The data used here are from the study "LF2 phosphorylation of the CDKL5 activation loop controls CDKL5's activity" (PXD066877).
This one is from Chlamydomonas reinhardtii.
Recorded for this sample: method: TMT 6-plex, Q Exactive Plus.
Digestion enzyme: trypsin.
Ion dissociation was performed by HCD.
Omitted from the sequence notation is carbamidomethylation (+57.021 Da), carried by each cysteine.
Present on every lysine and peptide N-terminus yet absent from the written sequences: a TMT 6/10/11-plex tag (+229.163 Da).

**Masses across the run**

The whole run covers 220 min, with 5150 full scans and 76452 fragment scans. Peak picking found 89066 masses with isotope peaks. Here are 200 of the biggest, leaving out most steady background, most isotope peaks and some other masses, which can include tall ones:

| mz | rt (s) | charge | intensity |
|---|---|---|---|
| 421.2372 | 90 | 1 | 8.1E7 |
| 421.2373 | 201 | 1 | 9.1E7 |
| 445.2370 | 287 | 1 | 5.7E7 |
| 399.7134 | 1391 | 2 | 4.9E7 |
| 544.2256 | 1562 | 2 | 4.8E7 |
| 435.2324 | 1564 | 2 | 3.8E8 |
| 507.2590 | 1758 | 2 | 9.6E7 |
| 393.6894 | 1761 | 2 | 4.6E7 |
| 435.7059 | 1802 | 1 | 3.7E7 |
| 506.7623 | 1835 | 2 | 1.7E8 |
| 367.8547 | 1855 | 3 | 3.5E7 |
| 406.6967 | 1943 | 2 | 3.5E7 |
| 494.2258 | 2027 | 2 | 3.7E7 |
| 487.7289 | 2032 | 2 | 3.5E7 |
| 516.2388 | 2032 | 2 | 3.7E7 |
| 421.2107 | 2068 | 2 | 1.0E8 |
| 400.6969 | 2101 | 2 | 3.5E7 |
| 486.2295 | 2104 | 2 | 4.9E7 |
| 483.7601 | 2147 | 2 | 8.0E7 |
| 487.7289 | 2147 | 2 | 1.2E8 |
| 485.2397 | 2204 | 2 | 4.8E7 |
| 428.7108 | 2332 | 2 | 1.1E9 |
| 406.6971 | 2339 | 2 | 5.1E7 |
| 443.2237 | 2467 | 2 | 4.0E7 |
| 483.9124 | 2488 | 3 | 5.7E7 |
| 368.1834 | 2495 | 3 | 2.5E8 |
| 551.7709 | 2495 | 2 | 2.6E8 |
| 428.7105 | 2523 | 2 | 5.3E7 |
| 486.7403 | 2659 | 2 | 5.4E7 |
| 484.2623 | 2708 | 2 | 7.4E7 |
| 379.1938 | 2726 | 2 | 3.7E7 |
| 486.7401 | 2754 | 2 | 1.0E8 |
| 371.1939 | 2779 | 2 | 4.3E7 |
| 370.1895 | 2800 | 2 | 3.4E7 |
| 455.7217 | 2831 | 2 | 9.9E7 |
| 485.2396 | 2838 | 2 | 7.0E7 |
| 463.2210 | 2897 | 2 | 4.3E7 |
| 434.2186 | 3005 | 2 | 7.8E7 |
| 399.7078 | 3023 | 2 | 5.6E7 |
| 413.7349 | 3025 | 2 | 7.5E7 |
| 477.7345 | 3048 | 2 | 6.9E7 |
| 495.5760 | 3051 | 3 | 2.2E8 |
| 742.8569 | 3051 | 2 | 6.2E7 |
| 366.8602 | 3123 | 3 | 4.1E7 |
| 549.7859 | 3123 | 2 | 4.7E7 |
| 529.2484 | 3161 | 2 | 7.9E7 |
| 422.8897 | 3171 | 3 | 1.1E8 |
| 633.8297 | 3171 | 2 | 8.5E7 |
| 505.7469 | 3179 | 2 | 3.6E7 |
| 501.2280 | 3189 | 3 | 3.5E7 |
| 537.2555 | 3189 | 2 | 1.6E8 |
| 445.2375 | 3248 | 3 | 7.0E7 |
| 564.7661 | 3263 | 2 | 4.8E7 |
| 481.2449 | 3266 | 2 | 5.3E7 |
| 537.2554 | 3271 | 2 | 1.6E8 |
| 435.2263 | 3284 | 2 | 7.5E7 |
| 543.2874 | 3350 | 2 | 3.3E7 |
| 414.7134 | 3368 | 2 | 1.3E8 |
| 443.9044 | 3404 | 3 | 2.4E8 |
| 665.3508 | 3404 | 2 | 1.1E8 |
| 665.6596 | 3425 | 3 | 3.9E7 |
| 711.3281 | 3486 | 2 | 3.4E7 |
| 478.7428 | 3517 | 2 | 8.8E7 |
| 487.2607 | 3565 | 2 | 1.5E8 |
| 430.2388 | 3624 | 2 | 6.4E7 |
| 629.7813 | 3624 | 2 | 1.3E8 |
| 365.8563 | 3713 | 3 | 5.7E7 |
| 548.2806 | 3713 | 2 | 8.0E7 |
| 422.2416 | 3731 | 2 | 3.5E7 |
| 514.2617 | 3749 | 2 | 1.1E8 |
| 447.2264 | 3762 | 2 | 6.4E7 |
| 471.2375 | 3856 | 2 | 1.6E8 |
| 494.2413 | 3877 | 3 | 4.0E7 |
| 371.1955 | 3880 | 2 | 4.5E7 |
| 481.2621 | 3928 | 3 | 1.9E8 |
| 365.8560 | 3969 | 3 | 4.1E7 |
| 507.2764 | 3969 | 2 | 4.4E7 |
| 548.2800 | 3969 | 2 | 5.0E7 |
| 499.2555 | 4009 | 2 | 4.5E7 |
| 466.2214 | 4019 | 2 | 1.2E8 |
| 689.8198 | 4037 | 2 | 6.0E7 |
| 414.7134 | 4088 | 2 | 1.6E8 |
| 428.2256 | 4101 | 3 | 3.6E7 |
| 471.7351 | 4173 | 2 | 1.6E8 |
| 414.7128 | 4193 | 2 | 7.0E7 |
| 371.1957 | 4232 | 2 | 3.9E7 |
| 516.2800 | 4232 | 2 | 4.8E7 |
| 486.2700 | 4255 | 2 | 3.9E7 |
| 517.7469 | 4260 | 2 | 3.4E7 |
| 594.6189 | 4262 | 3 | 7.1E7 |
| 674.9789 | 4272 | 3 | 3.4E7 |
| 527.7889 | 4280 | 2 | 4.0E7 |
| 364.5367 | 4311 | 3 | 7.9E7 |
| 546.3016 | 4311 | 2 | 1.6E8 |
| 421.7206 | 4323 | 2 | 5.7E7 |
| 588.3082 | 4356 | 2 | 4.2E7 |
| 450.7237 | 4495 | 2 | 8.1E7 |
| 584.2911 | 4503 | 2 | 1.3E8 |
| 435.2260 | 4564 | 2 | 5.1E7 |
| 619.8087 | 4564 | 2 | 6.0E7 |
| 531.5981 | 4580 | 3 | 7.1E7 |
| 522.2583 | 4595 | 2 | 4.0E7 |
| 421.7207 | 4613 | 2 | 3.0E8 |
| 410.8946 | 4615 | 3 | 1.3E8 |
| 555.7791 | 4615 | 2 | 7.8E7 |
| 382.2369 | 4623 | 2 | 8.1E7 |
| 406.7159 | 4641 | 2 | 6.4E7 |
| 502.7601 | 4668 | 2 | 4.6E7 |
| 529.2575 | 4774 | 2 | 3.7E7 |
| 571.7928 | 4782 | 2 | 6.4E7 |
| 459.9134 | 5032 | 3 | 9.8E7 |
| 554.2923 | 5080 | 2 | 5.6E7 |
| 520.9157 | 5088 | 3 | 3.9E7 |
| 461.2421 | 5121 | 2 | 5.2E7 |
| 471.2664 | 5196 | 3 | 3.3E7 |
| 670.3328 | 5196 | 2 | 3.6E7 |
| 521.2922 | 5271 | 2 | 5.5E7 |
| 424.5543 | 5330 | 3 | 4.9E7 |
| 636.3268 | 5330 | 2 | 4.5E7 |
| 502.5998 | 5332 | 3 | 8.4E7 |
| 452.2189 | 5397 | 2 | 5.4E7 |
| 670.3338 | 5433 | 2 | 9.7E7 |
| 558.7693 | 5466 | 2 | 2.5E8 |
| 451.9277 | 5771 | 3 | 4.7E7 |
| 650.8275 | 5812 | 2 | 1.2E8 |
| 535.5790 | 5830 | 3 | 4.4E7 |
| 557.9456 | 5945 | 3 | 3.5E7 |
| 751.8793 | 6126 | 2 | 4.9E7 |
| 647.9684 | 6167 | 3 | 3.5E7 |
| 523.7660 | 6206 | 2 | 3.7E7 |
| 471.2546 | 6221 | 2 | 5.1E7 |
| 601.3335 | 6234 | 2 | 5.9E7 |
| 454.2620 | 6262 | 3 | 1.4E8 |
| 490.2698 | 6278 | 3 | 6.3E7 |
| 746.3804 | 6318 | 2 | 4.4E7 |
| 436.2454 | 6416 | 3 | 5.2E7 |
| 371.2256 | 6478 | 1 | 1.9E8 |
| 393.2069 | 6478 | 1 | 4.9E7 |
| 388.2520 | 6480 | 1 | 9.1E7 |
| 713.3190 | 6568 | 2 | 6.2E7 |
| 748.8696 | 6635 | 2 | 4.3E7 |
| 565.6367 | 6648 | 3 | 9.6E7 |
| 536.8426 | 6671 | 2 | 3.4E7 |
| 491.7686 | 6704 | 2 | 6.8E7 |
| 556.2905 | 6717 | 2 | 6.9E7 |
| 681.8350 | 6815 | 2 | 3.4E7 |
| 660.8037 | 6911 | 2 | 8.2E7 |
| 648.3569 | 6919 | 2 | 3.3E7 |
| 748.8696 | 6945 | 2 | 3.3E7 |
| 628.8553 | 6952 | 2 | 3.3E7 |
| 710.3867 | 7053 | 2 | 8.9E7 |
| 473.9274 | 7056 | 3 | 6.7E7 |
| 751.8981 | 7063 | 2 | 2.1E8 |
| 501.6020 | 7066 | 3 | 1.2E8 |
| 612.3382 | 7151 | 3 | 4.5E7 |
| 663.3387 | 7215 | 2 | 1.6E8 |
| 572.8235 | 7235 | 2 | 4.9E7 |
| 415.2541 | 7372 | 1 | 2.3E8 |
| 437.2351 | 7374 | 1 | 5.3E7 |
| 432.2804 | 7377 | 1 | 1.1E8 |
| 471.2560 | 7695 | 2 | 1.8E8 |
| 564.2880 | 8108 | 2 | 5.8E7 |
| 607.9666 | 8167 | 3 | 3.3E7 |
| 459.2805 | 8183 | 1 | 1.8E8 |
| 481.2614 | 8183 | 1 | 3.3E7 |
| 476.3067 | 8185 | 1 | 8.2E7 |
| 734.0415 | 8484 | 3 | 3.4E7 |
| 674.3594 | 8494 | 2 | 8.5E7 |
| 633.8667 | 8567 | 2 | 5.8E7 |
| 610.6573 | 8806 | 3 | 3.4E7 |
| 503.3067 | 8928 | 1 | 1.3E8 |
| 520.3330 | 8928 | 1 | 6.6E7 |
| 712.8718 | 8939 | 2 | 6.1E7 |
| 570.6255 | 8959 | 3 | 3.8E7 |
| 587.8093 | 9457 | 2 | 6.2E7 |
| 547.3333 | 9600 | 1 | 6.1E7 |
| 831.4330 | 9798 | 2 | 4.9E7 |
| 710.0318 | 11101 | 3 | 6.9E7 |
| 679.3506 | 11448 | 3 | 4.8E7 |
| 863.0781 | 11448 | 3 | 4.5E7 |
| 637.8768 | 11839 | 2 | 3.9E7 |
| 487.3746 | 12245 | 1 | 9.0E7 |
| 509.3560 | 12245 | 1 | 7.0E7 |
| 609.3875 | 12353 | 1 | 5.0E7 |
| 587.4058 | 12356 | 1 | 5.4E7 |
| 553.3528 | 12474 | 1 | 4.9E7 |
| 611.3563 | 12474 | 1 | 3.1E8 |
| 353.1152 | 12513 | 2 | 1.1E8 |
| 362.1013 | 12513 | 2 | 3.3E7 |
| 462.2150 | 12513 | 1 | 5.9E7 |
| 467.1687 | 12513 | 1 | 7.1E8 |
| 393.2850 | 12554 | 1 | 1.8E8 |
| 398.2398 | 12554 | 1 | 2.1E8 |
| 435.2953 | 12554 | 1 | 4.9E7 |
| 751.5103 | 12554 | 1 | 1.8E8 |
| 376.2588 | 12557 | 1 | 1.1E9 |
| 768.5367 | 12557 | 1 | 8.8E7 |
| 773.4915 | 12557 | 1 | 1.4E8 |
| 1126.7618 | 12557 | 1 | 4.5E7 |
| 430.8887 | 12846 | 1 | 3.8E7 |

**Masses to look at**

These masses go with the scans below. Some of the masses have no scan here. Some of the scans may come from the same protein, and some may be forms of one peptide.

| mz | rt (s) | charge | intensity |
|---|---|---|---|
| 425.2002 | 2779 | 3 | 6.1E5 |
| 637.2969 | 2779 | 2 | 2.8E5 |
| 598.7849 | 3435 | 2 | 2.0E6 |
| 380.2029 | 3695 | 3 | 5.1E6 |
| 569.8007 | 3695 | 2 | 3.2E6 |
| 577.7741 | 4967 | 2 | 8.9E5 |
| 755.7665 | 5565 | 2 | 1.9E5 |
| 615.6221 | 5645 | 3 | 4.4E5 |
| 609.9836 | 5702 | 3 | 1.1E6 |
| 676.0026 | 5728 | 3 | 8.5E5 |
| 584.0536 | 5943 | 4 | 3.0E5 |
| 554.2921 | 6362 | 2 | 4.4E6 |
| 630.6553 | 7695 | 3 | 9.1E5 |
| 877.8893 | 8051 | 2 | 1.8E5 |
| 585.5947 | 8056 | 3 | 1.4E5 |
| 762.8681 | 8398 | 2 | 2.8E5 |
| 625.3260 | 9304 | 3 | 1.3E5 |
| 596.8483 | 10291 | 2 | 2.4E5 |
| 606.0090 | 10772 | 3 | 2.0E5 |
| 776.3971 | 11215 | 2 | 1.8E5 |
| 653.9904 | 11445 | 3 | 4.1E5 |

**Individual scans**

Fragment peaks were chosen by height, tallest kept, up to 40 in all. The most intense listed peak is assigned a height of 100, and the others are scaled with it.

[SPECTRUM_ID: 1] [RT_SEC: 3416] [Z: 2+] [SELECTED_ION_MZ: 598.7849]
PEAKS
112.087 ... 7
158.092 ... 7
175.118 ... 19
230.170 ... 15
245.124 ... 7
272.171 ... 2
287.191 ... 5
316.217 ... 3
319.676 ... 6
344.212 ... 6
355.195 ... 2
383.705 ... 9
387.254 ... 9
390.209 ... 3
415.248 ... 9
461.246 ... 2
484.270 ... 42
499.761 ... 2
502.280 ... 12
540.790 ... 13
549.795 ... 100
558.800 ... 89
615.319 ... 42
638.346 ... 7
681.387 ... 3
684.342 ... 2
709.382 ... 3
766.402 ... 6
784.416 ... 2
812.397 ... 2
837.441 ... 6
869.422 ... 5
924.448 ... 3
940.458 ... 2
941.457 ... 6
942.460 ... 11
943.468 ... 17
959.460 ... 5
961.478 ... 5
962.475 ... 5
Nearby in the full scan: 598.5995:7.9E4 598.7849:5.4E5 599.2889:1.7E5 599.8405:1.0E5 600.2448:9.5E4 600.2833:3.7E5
Rank 1: GGAS(ph)PGAGASR
Assignment confidence: almost certain
Labelled peaks: 112.09 Imm-R-NH3, 158.09 y1-NH3+, 175.12 y1+, 230.17 cleaved tag, 245.12 y2-NH3+, 287.19 b1+, 316.22 a2+, 344.21 b2+, 387.25 a3+, 390.21 y4+, 415.25 b3+, 461.25 y5+, 484.27 b4-H3PO4+, 549.80 precursor-H3PO4++, 615.32 y7+, 638.35 b6-H3PO4+, 684.34 y8-H3PO4+, 709.38 b7-H3PO4+, 766.40 b8-H3PO4+, 812.40 y10-H3PO4+, 837.44 b9-H3PO4+

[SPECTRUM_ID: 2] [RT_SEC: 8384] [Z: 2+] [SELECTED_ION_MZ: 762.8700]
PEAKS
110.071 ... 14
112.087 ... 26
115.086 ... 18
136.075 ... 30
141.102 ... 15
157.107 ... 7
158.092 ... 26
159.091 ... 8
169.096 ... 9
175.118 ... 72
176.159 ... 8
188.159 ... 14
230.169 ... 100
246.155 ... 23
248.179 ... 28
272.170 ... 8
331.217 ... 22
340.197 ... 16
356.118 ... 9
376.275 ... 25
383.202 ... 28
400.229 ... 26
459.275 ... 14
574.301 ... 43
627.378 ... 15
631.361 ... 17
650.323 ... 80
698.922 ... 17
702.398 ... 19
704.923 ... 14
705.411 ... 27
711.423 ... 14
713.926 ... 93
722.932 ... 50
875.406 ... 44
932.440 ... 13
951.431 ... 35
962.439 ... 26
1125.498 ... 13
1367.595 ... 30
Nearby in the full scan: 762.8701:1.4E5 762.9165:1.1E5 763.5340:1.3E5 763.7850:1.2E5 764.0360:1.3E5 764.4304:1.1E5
Rank 1: TQDWDSYPAGR
Assignment confidence: almost certain
Labelled peaks: 112.09 Imm-R-NH3, 136.08 Imm-Y, 141.10 internal PA-CO, 157.11 y1-H2O+, 158.09 y1-NH3+, 159.09 Imm-W, 169.10 internal PA, 175.12 y1+, 230.17 cleaved tag, 331.22 b1+, 383.20 y4-NH3+, 400.23 y4+, 459.28 b2+, 574.30 b3+, 650.32 y6+, 875.41 b5+, 951.43 y8+, 962.44 b6+, 1125.50 b7+

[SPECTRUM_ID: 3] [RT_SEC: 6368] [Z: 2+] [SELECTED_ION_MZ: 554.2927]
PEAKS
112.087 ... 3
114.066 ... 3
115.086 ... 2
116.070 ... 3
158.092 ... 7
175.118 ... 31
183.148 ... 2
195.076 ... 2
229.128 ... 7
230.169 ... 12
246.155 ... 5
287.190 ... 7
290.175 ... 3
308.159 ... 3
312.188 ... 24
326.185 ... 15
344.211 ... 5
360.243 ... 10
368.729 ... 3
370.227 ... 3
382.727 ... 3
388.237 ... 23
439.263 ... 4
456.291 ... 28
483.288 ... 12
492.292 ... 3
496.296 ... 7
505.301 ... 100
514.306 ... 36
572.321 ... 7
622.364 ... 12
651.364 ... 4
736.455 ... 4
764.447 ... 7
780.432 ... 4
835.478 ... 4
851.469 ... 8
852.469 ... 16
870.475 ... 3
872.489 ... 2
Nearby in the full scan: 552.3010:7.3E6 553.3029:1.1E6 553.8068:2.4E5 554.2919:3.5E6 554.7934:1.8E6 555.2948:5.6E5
Rank 1: GTPS(ph)PLAR
Assignment confidence: almost certain
Labelled peaks: 112.09 Imm-R-NH3, 158.09 y1-NH3+, 175.12 y1+, 229.13 y2-NH3+, 230.17 cleaved tag, 246.16 y2+, 287.19 b1+, 360.24 a2+, 370.23 b2-H2O+, 388.24 b2+, 439.26 y4-NH3+, 456.29 y4+, 505.30 precursor-H3PO4++, 622.36 y6-H3PO4+, 651.36 b5-H3PO4+, 764.45 b6-H3PO4+, 835.48 b7-H3PO4+

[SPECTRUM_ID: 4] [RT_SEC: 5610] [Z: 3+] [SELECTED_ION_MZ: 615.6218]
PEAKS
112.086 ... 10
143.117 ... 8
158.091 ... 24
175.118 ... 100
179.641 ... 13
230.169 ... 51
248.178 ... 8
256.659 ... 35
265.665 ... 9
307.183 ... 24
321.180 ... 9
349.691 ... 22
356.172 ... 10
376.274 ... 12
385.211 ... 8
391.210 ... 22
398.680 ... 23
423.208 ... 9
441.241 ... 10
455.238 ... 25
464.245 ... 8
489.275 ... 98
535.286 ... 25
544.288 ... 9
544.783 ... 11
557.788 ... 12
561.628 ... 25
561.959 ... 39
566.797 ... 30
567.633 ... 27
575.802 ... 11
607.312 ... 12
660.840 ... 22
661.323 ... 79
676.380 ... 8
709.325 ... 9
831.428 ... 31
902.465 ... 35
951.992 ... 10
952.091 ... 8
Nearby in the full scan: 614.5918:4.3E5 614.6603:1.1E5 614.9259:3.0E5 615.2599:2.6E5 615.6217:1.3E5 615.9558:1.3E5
Rank 1: RGS(ph)EGM(ox)AGIGDSGAVR
Assignment confidence: almost certain
Labelled peaks: 112.09 Imm-R-NH3, 158.09 y1-NH3+, 175.12 y1+, 230.17 cleaved tag, 256.66 b3-H3PO4++, 321.18 b4-H3PO4++, 349.69 b5-H3PO4++, 398.68 b5++, 423.21 b6-H3PO4++, 489.28 y5+, 661.32 y7+, 831.43 y9+, 902.47 y10+

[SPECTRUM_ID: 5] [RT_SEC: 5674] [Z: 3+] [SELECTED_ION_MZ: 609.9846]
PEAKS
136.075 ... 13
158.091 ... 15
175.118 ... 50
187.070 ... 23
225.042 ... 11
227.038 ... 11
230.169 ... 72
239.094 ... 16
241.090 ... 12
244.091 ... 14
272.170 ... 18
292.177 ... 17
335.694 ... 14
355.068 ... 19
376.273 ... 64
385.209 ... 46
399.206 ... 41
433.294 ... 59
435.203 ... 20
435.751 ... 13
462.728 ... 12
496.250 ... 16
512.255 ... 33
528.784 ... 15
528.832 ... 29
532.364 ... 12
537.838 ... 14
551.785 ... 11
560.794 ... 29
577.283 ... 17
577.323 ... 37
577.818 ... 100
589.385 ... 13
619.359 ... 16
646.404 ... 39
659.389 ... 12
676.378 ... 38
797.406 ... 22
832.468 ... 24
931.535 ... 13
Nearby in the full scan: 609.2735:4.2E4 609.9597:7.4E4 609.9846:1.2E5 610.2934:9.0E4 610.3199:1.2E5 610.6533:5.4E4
Rank 1: RQS(ph)SEVGEGGGVK
Assignment confidence: highly likely
Close rivals: RQSS(ph)EVGEGGGVK - less likely
Labelled peaks, assuming the first: 230.17 cleaved tag, 244.09 internal GEG, 292.18 b3-H3PO4++, 335.69 b4-H3PO4++, 376.27 y1+, 532.36 y3+, 577.32 precursor-H3PO4+++, 589.39 y4+, 646.40 y5+, 832.47 y7+, 931.54 y8+

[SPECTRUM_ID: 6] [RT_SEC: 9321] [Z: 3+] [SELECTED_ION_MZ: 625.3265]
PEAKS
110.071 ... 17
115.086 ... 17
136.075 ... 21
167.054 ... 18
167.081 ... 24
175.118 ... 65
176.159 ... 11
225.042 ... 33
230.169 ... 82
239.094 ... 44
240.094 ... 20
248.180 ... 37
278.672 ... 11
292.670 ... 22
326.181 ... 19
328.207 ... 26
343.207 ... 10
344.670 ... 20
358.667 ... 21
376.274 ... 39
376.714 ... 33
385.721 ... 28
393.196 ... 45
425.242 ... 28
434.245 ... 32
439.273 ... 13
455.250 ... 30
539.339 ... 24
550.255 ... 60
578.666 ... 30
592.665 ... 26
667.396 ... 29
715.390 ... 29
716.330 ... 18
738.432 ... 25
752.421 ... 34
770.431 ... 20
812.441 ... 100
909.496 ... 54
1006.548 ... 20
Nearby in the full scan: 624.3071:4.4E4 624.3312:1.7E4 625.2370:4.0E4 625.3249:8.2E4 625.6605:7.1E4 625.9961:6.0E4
Rank 1: SREVS(ph)PPPGLAMPAR
Assignment confidence: about even
Close rivals: S(ph)REVSPPPGLAMPAR - less likely
Labelled peaks, assuming the first: 175.12 y1+, 230.17 cleaved tag, 292.67 b3-H2O++, 326.18 y3-NH3+, 343.21 y3+, 385.72 b5-H3PO4++, 434.25 b6-H3PO4++, 455.25 y9++, 592.67 precursor-H3PO4+++, 715.39 y7+, 770.43 b5-H3PO4+, 812.44 y8+, 909.50 y9+, 1006.55 y10+

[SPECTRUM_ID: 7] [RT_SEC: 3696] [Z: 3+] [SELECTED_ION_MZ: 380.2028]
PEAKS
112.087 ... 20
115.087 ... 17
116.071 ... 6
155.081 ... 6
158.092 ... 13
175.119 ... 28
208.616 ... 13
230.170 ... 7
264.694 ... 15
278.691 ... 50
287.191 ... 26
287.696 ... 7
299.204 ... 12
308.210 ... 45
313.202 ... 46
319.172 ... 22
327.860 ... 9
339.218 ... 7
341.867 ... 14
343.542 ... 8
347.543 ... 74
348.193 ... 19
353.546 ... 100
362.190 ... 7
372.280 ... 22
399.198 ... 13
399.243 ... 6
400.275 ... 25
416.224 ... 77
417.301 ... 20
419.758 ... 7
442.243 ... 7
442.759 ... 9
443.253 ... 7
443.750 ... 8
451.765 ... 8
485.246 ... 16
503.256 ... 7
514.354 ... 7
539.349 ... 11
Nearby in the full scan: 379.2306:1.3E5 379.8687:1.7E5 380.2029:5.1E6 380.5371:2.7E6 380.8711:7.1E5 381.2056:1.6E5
Rank 1: GLRS(ph)PGSR
Assignment confidence: almost certain
Labelled peaks: 112.09 Imm-R-NH3, 155.08 internal PG, 158.09 y1-NH3+, 175.12 y1+, 208.62 y4++, 230.17 cleaved tag, 278.69 b3++, 287.19 b1+, 313.20 b4-H3PO4++, 319.17 y3+, 347.54 precursor-H3PO4+++, 362.19 b4++, 372.28 a2+, 399.20 y4-NH3+, 400.28 b2+, 416.22 y4+, 485.25 y5-H3PO4+, 539.35 b3-NH3+

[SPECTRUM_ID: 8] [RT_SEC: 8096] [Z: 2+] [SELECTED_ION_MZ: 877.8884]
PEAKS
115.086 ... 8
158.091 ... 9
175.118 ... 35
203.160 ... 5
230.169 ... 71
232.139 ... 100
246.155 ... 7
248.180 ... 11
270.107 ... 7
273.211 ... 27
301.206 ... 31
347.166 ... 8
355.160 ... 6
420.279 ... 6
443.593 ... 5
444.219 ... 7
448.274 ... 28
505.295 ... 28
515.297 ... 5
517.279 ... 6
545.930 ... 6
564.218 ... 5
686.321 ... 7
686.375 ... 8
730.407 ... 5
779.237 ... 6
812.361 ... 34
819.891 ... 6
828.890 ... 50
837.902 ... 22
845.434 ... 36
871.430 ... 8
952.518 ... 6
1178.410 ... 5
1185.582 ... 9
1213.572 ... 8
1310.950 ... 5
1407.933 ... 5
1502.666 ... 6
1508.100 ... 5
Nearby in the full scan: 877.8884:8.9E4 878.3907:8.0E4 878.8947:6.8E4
Rank 1: AFGPGADGS(ph)GGGAPN(deam)GR
Assignment confidence: highly likely
Labelled peaks: 158.09 y1-NH3+, 175.12 y1+, 230.17 cleaved tag, 232.14 y2+, 270.11 internal PN(deam)G, 273.21 a1+, 301.21 b1+, 347.17 y3+, 420.28 a2+, 444.22 y4+, 448.27 b2+, 505.30 b3+, 686.32 y8+, 730.41 b6+, 812.36 y10-H3PO4+, 828.89 precursor-H3PO4++, 845.43 b7+, 1213.57 b13-H3PO4+

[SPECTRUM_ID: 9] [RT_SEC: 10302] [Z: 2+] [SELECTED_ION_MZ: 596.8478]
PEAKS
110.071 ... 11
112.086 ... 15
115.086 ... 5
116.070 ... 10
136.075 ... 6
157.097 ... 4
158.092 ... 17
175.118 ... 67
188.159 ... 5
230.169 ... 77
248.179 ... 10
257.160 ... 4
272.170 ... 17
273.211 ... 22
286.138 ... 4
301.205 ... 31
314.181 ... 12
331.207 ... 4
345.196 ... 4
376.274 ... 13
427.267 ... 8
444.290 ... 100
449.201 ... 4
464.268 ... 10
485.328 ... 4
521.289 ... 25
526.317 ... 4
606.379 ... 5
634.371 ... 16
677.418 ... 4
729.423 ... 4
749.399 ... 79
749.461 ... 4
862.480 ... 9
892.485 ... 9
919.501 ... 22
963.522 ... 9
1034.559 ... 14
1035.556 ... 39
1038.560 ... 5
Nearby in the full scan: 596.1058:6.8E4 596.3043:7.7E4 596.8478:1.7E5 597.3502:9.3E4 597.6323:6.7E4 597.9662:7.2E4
Rank 1: AYGIDLGVR
Assignment confidence: almost certain
Labelled peaks: 112.09 Imm-R-NH3, 136.08 Imm-Y, 157.10 internal GV, 158.09 y1-NH3+, 175.12 y1+, 230.17 cleaved tag, 257.16 y2-NH3+, 273.21 a1+, 286.14 internal GID, 301.21 b1+, 314.18 y3-NH3+, 331.21 y3+, 427.27 y4-NH3+, 444.29 y4+, 449.20 internal YGID, 464.27 b2+, 521.29 b3+, 606.38 a4+, 634.37 b4+, 729.42 y7+, 749.40 b5+, 862.48 b6+, 892.49 y8+, 919.50 b7+

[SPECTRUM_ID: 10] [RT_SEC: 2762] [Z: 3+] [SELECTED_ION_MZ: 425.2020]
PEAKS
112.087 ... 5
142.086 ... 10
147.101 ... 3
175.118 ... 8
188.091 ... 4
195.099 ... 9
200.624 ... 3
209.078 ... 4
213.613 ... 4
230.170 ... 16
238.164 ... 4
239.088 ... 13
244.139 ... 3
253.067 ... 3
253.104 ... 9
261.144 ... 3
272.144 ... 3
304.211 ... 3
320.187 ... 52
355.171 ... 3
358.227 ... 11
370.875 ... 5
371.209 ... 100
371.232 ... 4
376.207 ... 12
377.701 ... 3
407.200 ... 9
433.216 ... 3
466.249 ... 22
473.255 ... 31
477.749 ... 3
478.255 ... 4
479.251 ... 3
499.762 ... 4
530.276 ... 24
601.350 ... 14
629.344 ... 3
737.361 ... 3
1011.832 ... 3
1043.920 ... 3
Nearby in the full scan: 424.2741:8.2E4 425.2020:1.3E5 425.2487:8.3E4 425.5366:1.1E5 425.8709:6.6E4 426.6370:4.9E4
Rank 1: QDGVM(ox)RS(ph)R
Assignment confidence: almost certain
Labelled peaks: 112.09 Imm-R-NH3, 175.12 y1+, 200.62 y3-H3PO4++, 230.17 cleaved tag, 244.14 y2-H3PO4+, 358.23 b1+, 473.26 b2+, 530.28 b3+, 601.35 a4+, 629.34 b4+

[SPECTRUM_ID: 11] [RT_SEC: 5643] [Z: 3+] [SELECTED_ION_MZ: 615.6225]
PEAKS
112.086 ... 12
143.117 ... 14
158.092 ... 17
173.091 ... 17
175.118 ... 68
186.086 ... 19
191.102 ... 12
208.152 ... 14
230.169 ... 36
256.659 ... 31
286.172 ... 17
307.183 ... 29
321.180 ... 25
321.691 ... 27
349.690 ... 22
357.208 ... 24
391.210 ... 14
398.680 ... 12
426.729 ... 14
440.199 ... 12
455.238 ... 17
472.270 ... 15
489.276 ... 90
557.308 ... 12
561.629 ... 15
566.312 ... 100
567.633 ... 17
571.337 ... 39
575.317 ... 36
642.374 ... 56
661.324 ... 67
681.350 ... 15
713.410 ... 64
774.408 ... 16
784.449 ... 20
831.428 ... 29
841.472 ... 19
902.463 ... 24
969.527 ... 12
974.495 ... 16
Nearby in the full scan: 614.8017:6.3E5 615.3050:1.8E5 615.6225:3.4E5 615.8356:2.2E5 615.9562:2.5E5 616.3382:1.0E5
The same precursor as scan 4. Recurring here: scan 4's b5++, y1+, y5+, y7+, y9+ and y10+.
Rank 1: RGS(ph)EGM(ox)AGIGDSGAVR
Assignment confidence: almost certain
Labelled peaks: 112.09 Imm-R-NH3, 158.09 y1-NH3+, 175.12 y1+, 230.17 cleaved tag, 256.66 b3-H3PO4++, 321.18 b4-H3PO4++, 349.69 b5-H3PO4++, 398.68 b5++, 489.28 y5+, 661.32 y7+, 774.41 y8+, 831.43 y9+, 902.46 y10+
Likely co-fragmented peptide: QNVAAAGQATA (2+), giving 191.10 y2+, 472.27 b2+, 571.34 b3+, 642.37 b4+, 713.41 b5+, 784.45 b6+, 841.47 b7+, 969.53 b8+

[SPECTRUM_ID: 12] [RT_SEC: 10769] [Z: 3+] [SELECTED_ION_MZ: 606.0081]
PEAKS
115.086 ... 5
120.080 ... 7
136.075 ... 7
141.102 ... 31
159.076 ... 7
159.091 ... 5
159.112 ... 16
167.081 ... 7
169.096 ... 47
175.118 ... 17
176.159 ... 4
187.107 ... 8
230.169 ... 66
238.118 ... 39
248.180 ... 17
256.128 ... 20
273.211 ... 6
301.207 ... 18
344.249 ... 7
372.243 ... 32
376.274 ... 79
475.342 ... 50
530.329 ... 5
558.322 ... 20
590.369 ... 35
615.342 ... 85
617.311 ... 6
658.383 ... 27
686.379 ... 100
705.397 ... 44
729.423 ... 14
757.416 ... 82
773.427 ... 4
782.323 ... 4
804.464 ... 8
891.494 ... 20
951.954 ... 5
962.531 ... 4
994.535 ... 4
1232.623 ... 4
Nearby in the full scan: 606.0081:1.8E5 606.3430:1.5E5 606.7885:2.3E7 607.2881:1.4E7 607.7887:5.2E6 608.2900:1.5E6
Rank 1: AAWGAAPASVDDVK
Assignment confidence: almost certain
Labelled peaks: 141.10 internal AP-CO, 159.08 internal AS, 159.09 Imm-W, 159.11 internal SV-CO, 169.10 internal AP, 187.11 internal SV, 230.17 cleaved tag, 238.12 internal PAS-H2O, 256.13 internal PAS, 273.21 a1+, 301.21 b1+, 344.25 a2+, 372.24 b2+, 376.27 y1+, 475.34 y2+, 530.33 a3+, 558.32 b3+, 590.37 y3+, 615.34 b4+, 658.38 a5+, 686.38 b5+, 705.40 y4+, 729.42 a6+, 757.42 b6+, 804.46 y5+, 891.49 y6+, 962.53 y7+, 994.54 b9-H2O+

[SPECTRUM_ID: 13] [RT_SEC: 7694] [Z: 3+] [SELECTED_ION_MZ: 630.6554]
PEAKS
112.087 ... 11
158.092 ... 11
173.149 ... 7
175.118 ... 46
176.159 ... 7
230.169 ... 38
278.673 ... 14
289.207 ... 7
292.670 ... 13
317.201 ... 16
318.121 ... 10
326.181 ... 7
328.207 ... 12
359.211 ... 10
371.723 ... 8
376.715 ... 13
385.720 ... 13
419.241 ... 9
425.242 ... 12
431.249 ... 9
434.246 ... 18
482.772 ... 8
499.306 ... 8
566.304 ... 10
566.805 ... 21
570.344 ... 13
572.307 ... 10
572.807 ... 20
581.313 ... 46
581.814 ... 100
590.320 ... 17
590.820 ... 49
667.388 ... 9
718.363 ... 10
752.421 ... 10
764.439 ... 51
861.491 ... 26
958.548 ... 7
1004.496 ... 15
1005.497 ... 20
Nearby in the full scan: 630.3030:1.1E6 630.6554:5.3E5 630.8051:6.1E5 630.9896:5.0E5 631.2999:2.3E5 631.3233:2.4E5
Rank 1: SREVS(ph)PPPGLAM(ox)PAR
Assignment confidence: highly likely
Labelled peaks: 112.09 Imm-R-NH3, 158.09 y1-NH3+, 175.12 y1+, 230.17 cleaved tag, 289.21 a1+, 292.67 b3-H2O++, 317.20 b1+, 326.18 y3-NH3+, 385.72 b5-H3PO4++, 434.25 b6-H3PO4++, 482.77 b7-H3PO4++, 667.39 y7-CH4SO+, 764.44 y8-CH4SO+, 861.49 y9-CH4SO+, 958.55 y10-CH4SO+

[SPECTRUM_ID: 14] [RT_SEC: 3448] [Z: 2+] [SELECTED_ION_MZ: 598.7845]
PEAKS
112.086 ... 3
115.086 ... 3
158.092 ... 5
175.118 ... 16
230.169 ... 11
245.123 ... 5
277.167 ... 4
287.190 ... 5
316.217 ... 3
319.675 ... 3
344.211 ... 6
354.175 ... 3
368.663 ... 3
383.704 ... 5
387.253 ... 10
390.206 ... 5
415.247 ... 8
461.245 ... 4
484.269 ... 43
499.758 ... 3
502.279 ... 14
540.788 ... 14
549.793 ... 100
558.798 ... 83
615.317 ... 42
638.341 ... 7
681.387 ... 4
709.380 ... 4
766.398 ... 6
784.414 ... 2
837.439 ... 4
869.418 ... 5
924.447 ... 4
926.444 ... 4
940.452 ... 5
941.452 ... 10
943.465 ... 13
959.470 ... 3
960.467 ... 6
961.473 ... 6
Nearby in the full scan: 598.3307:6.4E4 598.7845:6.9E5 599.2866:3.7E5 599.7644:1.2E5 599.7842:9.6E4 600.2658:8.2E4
The same precursor as scan 1. The peaks in common include that scan's b1+, b2+, b3+, y1+, y4+, y5+ and y7+.
Rank 1: GGAS(ph)PGAGASR
Assignment confidence: almost certain
Labelled peaks: 112.09 Imm-R-NH3, 158.09 y1-NH3+, 175.12 y1+, 230.17 cleaved tag, 245.12 y2-NH3+, 287.19 b1+, 316.22 a2+, 344.21 b2+, 354.18 internal PGAGA, 387.25 a3+, 390.21 y4+, 415.25 b3+, 461.25 y5+, 484.27 b4-H3PO4+, 549.79 precursor-H3PO4++, 615.32 y7+, 638.34 b6-H3PO4+, 709.38 b7-H3PO4+, 766.40 b8-H3PO4+, 837.44 b9-H3PO4+

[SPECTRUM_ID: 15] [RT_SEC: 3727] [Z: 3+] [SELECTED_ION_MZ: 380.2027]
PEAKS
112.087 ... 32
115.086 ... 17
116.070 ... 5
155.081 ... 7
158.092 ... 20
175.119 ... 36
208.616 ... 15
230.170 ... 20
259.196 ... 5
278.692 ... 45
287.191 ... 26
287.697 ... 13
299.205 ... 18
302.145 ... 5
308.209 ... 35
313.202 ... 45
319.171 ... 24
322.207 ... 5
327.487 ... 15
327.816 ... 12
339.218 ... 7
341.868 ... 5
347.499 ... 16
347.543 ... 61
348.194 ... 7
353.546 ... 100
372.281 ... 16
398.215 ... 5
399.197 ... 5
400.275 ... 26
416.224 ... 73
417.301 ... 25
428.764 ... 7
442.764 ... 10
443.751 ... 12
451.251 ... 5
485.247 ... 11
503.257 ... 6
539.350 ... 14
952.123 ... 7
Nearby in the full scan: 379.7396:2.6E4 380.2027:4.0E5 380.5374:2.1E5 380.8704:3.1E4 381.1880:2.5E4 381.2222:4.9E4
Same precursor as scan 7. The peaks in common include that scan's b1+, b2+, b3++, y1+, y3+, y4+ and y4++.
Rank 1: GLRS(ph)PGSR
Assignment confidence: almost certain
Labelled peaks: 112.09 Imm-R-NH3, 155.08 internal PG, 158.09 y1-NH3+, 175.12 y1+, 208.62 y4++, 230.17 cleaved tag, 259.20 a1+, 278.69 b3++, 287.19 b1+, 302.15 y3-NH3+, 313.20 b4-H3PO4++, 319.17 y3+, 347.54 precursor-H3PO4+++, 372.28 a2+, 398.22 y4-H2O+, 399.20 y4-NH3+, 400.28 b2+, 416.22 y4+, 485.25 y5-H3PO4+, 539.35 b3-NH3+

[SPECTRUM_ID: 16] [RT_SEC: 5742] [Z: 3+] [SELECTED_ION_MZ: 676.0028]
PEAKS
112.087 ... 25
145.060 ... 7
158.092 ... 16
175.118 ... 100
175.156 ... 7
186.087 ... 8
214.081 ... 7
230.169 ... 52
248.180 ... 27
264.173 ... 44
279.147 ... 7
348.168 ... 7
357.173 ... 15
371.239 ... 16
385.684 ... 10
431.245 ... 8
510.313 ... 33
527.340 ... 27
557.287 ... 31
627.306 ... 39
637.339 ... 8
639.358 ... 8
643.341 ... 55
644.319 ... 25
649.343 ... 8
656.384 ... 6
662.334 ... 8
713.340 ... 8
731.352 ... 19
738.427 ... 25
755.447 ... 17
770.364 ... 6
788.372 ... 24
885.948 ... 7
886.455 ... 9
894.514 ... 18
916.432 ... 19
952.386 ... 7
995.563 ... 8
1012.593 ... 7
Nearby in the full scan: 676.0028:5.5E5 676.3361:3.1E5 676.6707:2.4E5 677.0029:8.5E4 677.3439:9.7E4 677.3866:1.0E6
Rank 1: SGGSGSS(ph)GQTGVVEPVRR
Assignment confidence: more likely than not
Close rivals: SGGS(ph)GSSGQTGVVEPVRR - less likely; SGGSGS(ph)SGQTGVVEPVRR - less likely
Labelled peaks, assuming the first: 112.09 Imm-R-NH3, 145.06 internal GS, 158.09 y1-NH3+, 175.12 y1+, 186.09 internal GQ, 230.17 cleaved tag, 264.17 y4++, 431.25 b3+, 510.31 y4-NH3+, 527.34 y4+, 557.29 b5-H2O+, 639.36 y5-NH3+, 643.34 precursor-H3PO4+++, 644.32 b6-H2O+, 656.38 y5+, 662.33 b6+, 731.35 b7-H3PO4+, 738.43 y6-NH3+, 755.45 y6+, 788.37 b8-H3PO4+, 894.51 y8-NH3+, 916.43 b9-H3PO4+, 995.56 y9-NH3+, 1012.59 y9+

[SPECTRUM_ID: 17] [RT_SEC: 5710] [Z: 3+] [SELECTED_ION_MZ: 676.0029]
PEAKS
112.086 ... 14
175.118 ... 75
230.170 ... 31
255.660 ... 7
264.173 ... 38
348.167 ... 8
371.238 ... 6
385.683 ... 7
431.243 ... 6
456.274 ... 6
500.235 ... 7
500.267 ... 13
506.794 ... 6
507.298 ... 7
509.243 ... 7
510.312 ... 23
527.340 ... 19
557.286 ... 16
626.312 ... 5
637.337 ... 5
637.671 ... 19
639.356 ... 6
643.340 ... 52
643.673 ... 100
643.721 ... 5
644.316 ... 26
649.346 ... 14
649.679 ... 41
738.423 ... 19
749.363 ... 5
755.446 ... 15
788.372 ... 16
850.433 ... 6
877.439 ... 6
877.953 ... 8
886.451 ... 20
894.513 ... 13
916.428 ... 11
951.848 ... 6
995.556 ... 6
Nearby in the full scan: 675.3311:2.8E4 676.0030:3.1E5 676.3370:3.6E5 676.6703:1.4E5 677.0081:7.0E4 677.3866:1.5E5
Rank 1: SGGS(ph)GSSGQTGVVEPVRR
Assignment confidence: about even
Close rivals: SGGSGS(ph)SGQTGVVEPVRR - less likely; SGGSGSS(ph)GQTGVVEPVRR - less likely
Labelled peaks, assuming the first: 112.09 Imm-R-NH3, 175.12 y1+, 230.17 cleaved tag, 255.66 y4-NH3++, 264.17 y4++, 431.24 b3+, 456.27 y8++, 500.27 b4-H3PO4+, 506.79 y9++, 507.30 y9++ iso1, 510.31 y4-NH3+, 527.34 y4+, 557.29 b5-H3PO4+, 639.36 y5-NH3+, 643.34 precursor-H3PO4+++, 643.67 precursor-H3PO4+++ iso1, 644.32 b6-H3PO4+, 738.42 y6-NH3+, 755.45 y6+, 788.37 b8-H3PO4+, 894.51 y8-NH3+, 916.43 b9-H3PO4+, 995.56 y9-NH3+

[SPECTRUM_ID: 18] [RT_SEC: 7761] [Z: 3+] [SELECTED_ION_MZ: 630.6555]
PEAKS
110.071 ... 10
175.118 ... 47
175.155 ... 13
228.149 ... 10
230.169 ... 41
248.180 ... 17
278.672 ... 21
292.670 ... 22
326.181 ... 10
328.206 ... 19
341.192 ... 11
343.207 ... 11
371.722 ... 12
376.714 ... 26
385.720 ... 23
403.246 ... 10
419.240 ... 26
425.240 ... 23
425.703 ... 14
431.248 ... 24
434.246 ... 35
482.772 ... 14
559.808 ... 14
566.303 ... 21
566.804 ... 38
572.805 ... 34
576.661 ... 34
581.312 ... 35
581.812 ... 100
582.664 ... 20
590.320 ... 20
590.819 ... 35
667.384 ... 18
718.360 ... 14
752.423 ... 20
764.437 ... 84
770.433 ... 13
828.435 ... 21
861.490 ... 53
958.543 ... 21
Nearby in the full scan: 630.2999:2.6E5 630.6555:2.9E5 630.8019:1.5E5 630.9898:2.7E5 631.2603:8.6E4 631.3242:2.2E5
Rank 1: S(ph)REVSPPPGLAM(ox)PAR
Assignment confidence: about even
Close rivals: SREVS(ph)PPPGLAM(ox)PAR - less likely
Labelled peaks, assuming the first: 175.12 y1+, 228.15 b2-H3PO4++, 230.17 cleaved tag, 292.67 b3-H3PO4++, 326.18 y3-NH3+, 343.21 y3+, 385.72 b5-H3PO4++, 425.70 b5-H2O++, 434.25 b6-H3PO4++, 482.77 b7-H3PO4++, 559.81 b9-H3PO4++, 667.38 y7-CH4SO+, 764.44 y8-CH4SO+, 770.43 b5-H3PO4+, 828.44 y8+, 861.49 y9-CH4SO+, 958.54 y10-CH4SO+

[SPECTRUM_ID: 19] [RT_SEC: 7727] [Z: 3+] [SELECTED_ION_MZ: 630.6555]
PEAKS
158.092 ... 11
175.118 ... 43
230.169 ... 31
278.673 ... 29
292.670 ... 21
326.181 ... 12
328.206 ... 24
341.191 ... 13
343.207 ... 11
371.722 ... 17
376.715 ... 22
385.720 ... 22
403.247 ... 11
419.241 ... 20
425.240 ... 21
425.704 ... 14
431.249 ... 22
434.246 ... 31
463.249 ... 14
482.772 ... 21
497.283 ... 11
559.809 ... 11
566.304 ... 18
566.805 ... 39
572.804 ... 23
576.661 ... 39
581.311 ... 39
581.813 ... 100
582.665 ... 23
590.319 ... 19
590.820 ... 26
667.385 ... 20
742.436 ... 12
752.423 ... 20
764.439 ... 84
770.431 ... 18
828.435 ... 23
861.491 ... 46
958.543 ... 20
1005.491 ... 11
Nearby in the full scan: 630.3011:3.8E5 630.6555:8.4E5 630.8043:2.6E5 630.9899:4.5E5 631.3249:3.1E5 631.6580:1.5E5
Rank 1: SREVS(ph)PPPGLAM(ox)PAR
Assignment confidence: more likely than not
Close rivals: S(ph)REVSPPPGLAM(ox)PAR - less likely
Labelled peaks, assuming the first: 158.09 y1-NH3+, 175.12 y1+, 230.17 cleaved tag, 292.67 b3-H2O++, 326.18 y3-NH3+, 343.21 y3+, 385.72 b5-H3PO4++, 425.70 b5-H2O++, 431.25 y9-CH4SO++, 434.25 b6-H3PO4++, 463.25 y9++, 482.77 b7-H3PO4++, 497.28 y5-CH4SO+, 559.81 b9-H3PO4++, 667.39 y7-CH4SO+, 764.44 y8-CH4SO+, 770.43 b5-H3PO4+, 828.44 y8+, 861.49 y9-CH4SO+, 958.54 y10-CH4SO+

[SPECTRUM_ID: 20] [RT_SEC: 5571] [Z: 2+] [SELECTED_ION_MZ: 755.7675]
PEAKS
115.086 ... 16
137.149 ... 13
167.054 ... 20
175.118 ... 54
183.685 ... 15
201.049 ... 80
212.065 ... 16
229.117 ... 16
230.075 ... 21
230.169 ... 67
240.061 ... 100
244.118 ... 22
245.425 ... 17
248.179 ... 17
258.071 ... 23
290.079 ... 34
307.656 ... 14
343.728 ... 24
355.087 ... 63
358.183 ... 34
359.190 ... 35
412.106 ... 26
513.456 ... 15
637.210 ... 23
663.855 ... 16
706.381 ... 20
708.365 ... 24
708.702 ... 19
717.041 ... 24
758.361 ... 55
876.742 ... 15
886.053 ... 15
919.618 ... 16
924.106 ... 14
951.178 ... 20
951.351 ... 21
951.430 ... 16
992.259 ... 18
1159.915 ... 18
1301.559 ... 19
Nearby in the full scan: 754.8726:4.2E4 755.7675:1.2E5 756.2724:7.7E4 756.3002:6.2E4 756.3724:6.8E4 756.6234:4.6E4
Rank 1: unassigned

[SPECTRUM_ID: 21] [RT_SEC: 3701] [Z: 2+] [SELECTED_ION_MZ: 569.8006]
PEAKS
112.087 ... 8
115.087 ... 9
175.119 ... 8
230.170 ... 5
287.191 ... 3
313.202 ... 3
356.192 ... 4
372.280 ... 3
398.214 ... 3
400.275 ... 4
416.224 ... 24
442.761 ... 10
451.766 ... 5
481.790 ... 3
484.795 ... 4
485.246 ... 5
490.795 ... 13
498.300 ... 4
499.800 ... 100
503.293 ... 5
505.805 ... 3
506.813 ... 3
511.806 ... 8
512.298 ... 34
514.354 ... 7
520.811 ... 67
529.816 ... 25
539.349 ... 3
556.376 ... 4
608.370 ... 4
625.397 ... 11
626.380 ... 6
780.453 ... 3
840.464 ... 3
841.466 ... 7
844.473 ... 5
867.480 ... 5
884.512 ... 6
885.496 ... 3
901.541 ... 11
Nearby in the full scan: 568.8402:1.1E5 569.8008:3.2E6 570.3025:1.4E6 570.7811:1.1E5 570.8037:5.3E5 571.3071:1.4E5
The same neutral mass as scan 7, in a different charge state and at about the same time. The peaks in common include that scan's b1+, b2+, y1+ and y4+.
Rank 1: GLRS(ph)PGSR
Assignment confidence: almost certain
Labelled peaks: 112.09 Imm-R-NH3, 175.12 y1+, 230.17 cleaved tag, 287.19 b1+, 313.20 b4-H3PO4++, 372.28 a2+, 398.21 y4-H2O+, 400.28 b2+, 416.22 y4+, 485.25 y5-H3PO4+, 520.81 precursor-H3PO4++, 539.35 b3-NH3+, 556.38 b3+, 625.40 b4-H3PO4+

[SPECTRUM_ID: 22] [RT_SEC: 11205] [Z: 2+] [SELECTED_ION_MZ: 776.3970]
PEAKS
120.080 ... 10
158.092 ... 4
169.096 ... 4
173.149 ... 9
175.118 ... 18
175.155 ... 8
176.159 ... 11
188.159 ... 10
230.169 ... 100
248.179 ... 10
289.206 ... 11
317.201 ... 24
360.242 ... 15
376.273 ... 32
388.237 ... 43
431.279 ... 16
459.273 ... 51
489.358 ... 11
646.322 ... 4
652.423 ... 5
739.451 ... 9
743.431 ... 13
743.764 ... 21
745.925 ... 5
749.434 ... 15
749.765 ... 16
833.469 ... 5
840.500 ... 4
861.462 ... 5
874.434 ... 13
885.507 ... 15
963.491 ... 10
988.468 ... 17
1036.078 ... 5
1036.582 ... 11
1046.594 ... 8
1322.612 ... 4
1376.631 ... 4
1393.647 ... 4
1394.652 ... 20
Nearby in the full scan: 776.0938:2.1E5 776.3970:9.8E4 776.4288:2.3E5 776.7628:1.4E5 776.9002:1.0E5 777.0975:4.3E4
Rank 1: TEEGVENLFER
Assignment confidence: highly likely
Labelled peaks: 120.08 Imm-F, 158.09 y1-NH3+, 175.12 y1+, 230.17 cleaved tag, 646.32 b4+, 874.43 b6+, 963.49 y8+, 988.47 b7+

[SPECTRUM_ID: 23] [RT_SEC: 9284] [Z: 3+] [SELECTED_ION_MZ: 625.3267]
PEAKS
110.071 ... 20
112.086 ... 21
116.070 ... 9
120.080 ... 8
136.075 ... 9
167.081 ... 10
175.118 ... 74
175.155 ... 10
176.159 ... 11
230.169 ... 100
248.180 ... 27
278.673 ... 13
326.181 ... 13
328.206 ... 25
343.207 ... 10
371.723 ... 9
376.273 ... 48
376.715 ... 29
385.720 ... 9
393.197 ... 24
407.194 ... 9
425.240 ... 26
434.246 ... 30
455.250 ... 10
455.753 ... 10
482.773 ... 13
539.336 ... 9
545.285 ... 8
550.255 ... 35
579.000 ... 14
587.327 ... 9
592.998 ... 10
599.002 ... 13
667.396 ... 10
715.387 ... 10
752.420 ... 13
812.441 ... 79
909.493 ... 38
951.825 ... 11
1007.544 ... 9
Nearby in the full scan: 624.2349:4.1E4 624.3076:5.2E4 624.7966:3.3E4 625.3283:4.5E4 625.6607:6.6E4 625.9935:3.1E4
Rank 1: SREVS(ph)PPPGLAMPAR
Assignment confidence: highly likely
Labelled peaks: 112.09 Imm-R-NH3, 175.12 y1+, 230.17 cleaved tag, 326.18 y3-NH3+, 343.21 y3+, 385.72 b5-H3PO4++, 434.25 b6-H3PO4++, 455.25 y9++, 455.75 y9++ iso1, 482.77 b7-H3PO4++, 545.29 y5+, 715.39 y7+, 812.44 y8+, 909.49 y9+

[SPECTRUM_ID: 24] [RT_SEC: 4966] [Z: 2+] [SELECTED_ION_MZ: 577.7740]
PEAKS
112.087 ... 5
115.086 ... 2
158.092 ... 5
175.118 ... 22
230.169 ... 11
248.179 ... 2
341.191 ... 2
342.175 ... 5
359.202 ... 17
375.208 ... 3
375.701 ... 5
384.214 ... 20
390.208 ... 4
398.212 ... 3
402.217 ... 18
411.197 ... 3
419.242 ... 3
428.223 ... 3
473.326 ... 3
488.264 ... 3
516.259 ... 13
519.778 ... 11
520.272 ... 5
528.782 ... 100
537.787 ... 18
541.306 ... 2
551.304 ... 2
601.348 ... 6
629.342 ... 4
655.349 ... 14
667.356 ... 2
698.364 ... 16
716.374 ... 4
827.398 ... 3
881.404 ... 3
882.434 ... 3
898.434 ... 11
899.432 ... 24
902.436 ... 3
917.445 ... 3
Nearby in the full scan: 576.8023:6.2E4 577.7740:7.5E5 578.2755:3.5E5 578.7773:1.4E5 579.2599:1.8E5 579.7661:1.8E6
Rank 1: GDNLS(ph)PSR
Assignment confidence: almost certain
Labelled peaks: 112.09 Imm-R-NH3, 158.09 y1-NH3+, 175.12 y1+, 230.17 cleaved tag, 341.19 y3-H2O+, 342.18 y3-NH3+, 359.20 y3+, 402.22 b2+, 428.22 y4-H3PO4+, 488.26 a3+, 516.26 b3+, 528.78 precursor-H3PO4++, 541.31 y5-H3PO4+, 601.35 a4+, 629.34 b4+, 655.35 y6-H3PO4+, 698.36 b5-H3PO4+

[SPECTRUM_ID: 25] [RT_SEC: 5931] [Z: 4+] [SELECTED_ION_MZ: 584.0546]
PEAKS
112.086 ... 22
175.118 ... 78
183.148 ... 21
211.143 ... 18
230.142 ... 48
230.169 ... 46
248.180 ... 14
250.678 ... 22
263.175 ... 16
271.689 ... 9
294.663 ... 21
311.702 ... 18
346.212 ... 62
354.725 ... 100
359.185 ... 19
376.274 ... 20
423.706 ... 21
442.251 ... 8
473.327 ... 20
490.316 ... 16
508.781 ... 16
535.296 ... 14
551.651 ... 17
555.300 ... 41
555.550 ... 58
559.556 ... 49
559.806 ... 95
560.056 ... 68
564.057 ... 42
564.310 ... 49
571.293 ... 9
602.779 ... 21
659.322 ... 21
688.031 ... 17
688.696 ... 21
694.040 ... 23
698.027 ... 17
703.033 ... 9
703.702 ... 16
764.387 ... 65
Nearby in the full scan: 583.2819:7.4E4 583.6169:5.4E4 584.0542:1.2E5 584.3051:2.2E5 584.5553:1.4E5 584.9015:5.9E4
Rank 1: RRPS(ph)PLLTQEEEEQRR
Assignment confidence: almost certain
Labelled peaks: 112.09 Imm-R-NH3, 175.12 y1+, 183.15 internal PL-CO, 211.14 internal PL, 230.14 y3++, 230.17 cleaved tag, 263.18 b2-NH3++, 271.69 b2++, 294.66 y4++, 311.70 b3-NH3++, 354.73 b4-H3PO4++, 359.19 y5++, 423.71 y6++, 442.25 y3-NH3+, 508.78 b6++, 559.56 precursor-H3PO4++++, 559.81 precursor-H3PO4++++ iso1, 560.06 precursor-H3PO4++++ iso2, 571.29 y4-NH3+, 602.78 y9++, 659.32 y10++, 764.39 y12++

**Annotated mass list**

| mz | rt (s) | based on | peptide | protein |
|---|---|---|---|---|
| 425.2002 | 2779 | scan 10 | QDGVM(ox)RS(ph)R | Cyclic nucleotide-binding domain-containing protein (A0A2K3E1G8) |
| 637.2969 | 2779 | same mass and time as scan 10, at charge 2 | QDGVM(ox)RS(ph)R | Cyclic nucleotide-binding domain-containing protein (A0A2K3E1G8) |
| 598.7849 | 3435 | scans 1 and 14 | GGAS(ph)PGAGASR | Cyclic nucleotide-binding domain-containing protein (A0A2K3E1G8) |
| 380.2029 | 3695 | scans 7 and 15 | GLRS(ph)PGSR | Cyclic nucleotide-binding domain-containing protein (A0A2K3E1G8) |
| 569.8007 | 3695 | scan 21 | GLRS(ph)PGSR | Cyclic nucleotide-binding domain-containing protein (A0A2K3E1G8) |
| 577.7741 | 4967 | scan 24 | GDNLS(ph)PSR | Cyclic nucleotide-binding domain-containing protein (A0A2K3E1G8) |
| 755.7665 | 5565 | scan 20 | not assigned | - |
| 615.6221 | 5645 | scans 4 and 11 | RGS(ph)EGM(ox)AGIGDSGAVR | Cyclic nucleotide-binding domain-containing protein (A0A2K3E1G8) |
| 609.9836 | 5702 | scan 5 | RQS(ph)SEVGEGGGVK (site uncertain) | Cyclic nucleotide-binding domain-containing protein (A0A2K3E1G8) |
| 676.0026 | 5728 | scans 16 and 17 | SGGSGSS(ph)GQTGVVEPVRR (site uncertain) | SAM domain-containing protein (A0A2K3D549) |
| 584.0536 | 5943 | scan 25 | RRPS(ph)PLLTQEEEEQRR | Cyclic nucleotide-binding domain-containing protein (A0A2K3E1G8) |
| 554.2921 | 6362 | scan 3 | GTPS(ph)PLAR | Cyclic nucleotide-binding domain-containing protein (A0A2K3E1G8) |
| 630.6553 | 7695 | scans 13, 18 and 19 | SREVS(ph)PPPGLAM(ox)PAR | Cyclic nucleotide-binding domain-containing protein (A0A2K3E1G8) |
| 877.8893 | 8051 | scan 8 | AFGPGADGS(ph)GGGAPN(deam)GR | Cyclic nucleotide-binding domain-containing protein (A0A2K3E1G8) |
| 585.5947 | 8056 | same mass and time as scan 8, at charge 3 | AFGPGADGS(ph)GGGAPN(deam)GR | Cyclic nucleotide-binding domain-containing protein (A0A2K3E1G8) |
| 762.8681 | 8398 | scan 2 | TQDWDSYPAGR | methylenetetrahydrofolate reductase (NADH) (A0A2K3DA10) |
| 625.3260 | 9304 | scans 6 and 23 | SREVS(ph)PPPGLAMPAR | Cyclic nucleotide-binding domain-containing protein (A0A2K3E1G8) |
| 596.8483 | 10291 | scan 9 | AYGIDLGVR | methylenetetrahydrofolate reductase (NADH) (A0A2K3DA10) |
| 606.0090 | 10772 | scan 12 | AAWGAAPASVDDVK | methylenetetrahydrofolate reductase (NADH) (A0A2K3DA10) |
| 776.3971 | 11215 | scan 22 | TEEGVENLFER | methylenetetrahydrofolate reductase (NADH) (A0A2K3DA10) |
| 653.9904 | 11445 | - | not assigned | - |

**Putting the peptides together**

- Scans 1, 3, 4, 5, 6, 7, 8, 10, 11, 13, 14, 15, 18, 19, 21, 23, 24 and 25: 10 peptides of Cyclic nucleotide-binding domain-containing protein (CHLRE_02g093850v5, A0A2K3E1G8). These scans cover residues 493-500, 722-736, 1034-1049, 1060-1072, 1110-1134, 1483-1490, 1596-1606, 1649-1664 and 2154-2161 of its 2431 residues.
- Scans 2, 9, 12 and 22: 4 peptides of methylenetetrahydrofolate reductase (NADH) (CHLRE_10g433600v5, A0A2K3DA10). These scans cover residues 27-37, 261-269, 345-355 and 388-401 of its 600 residues.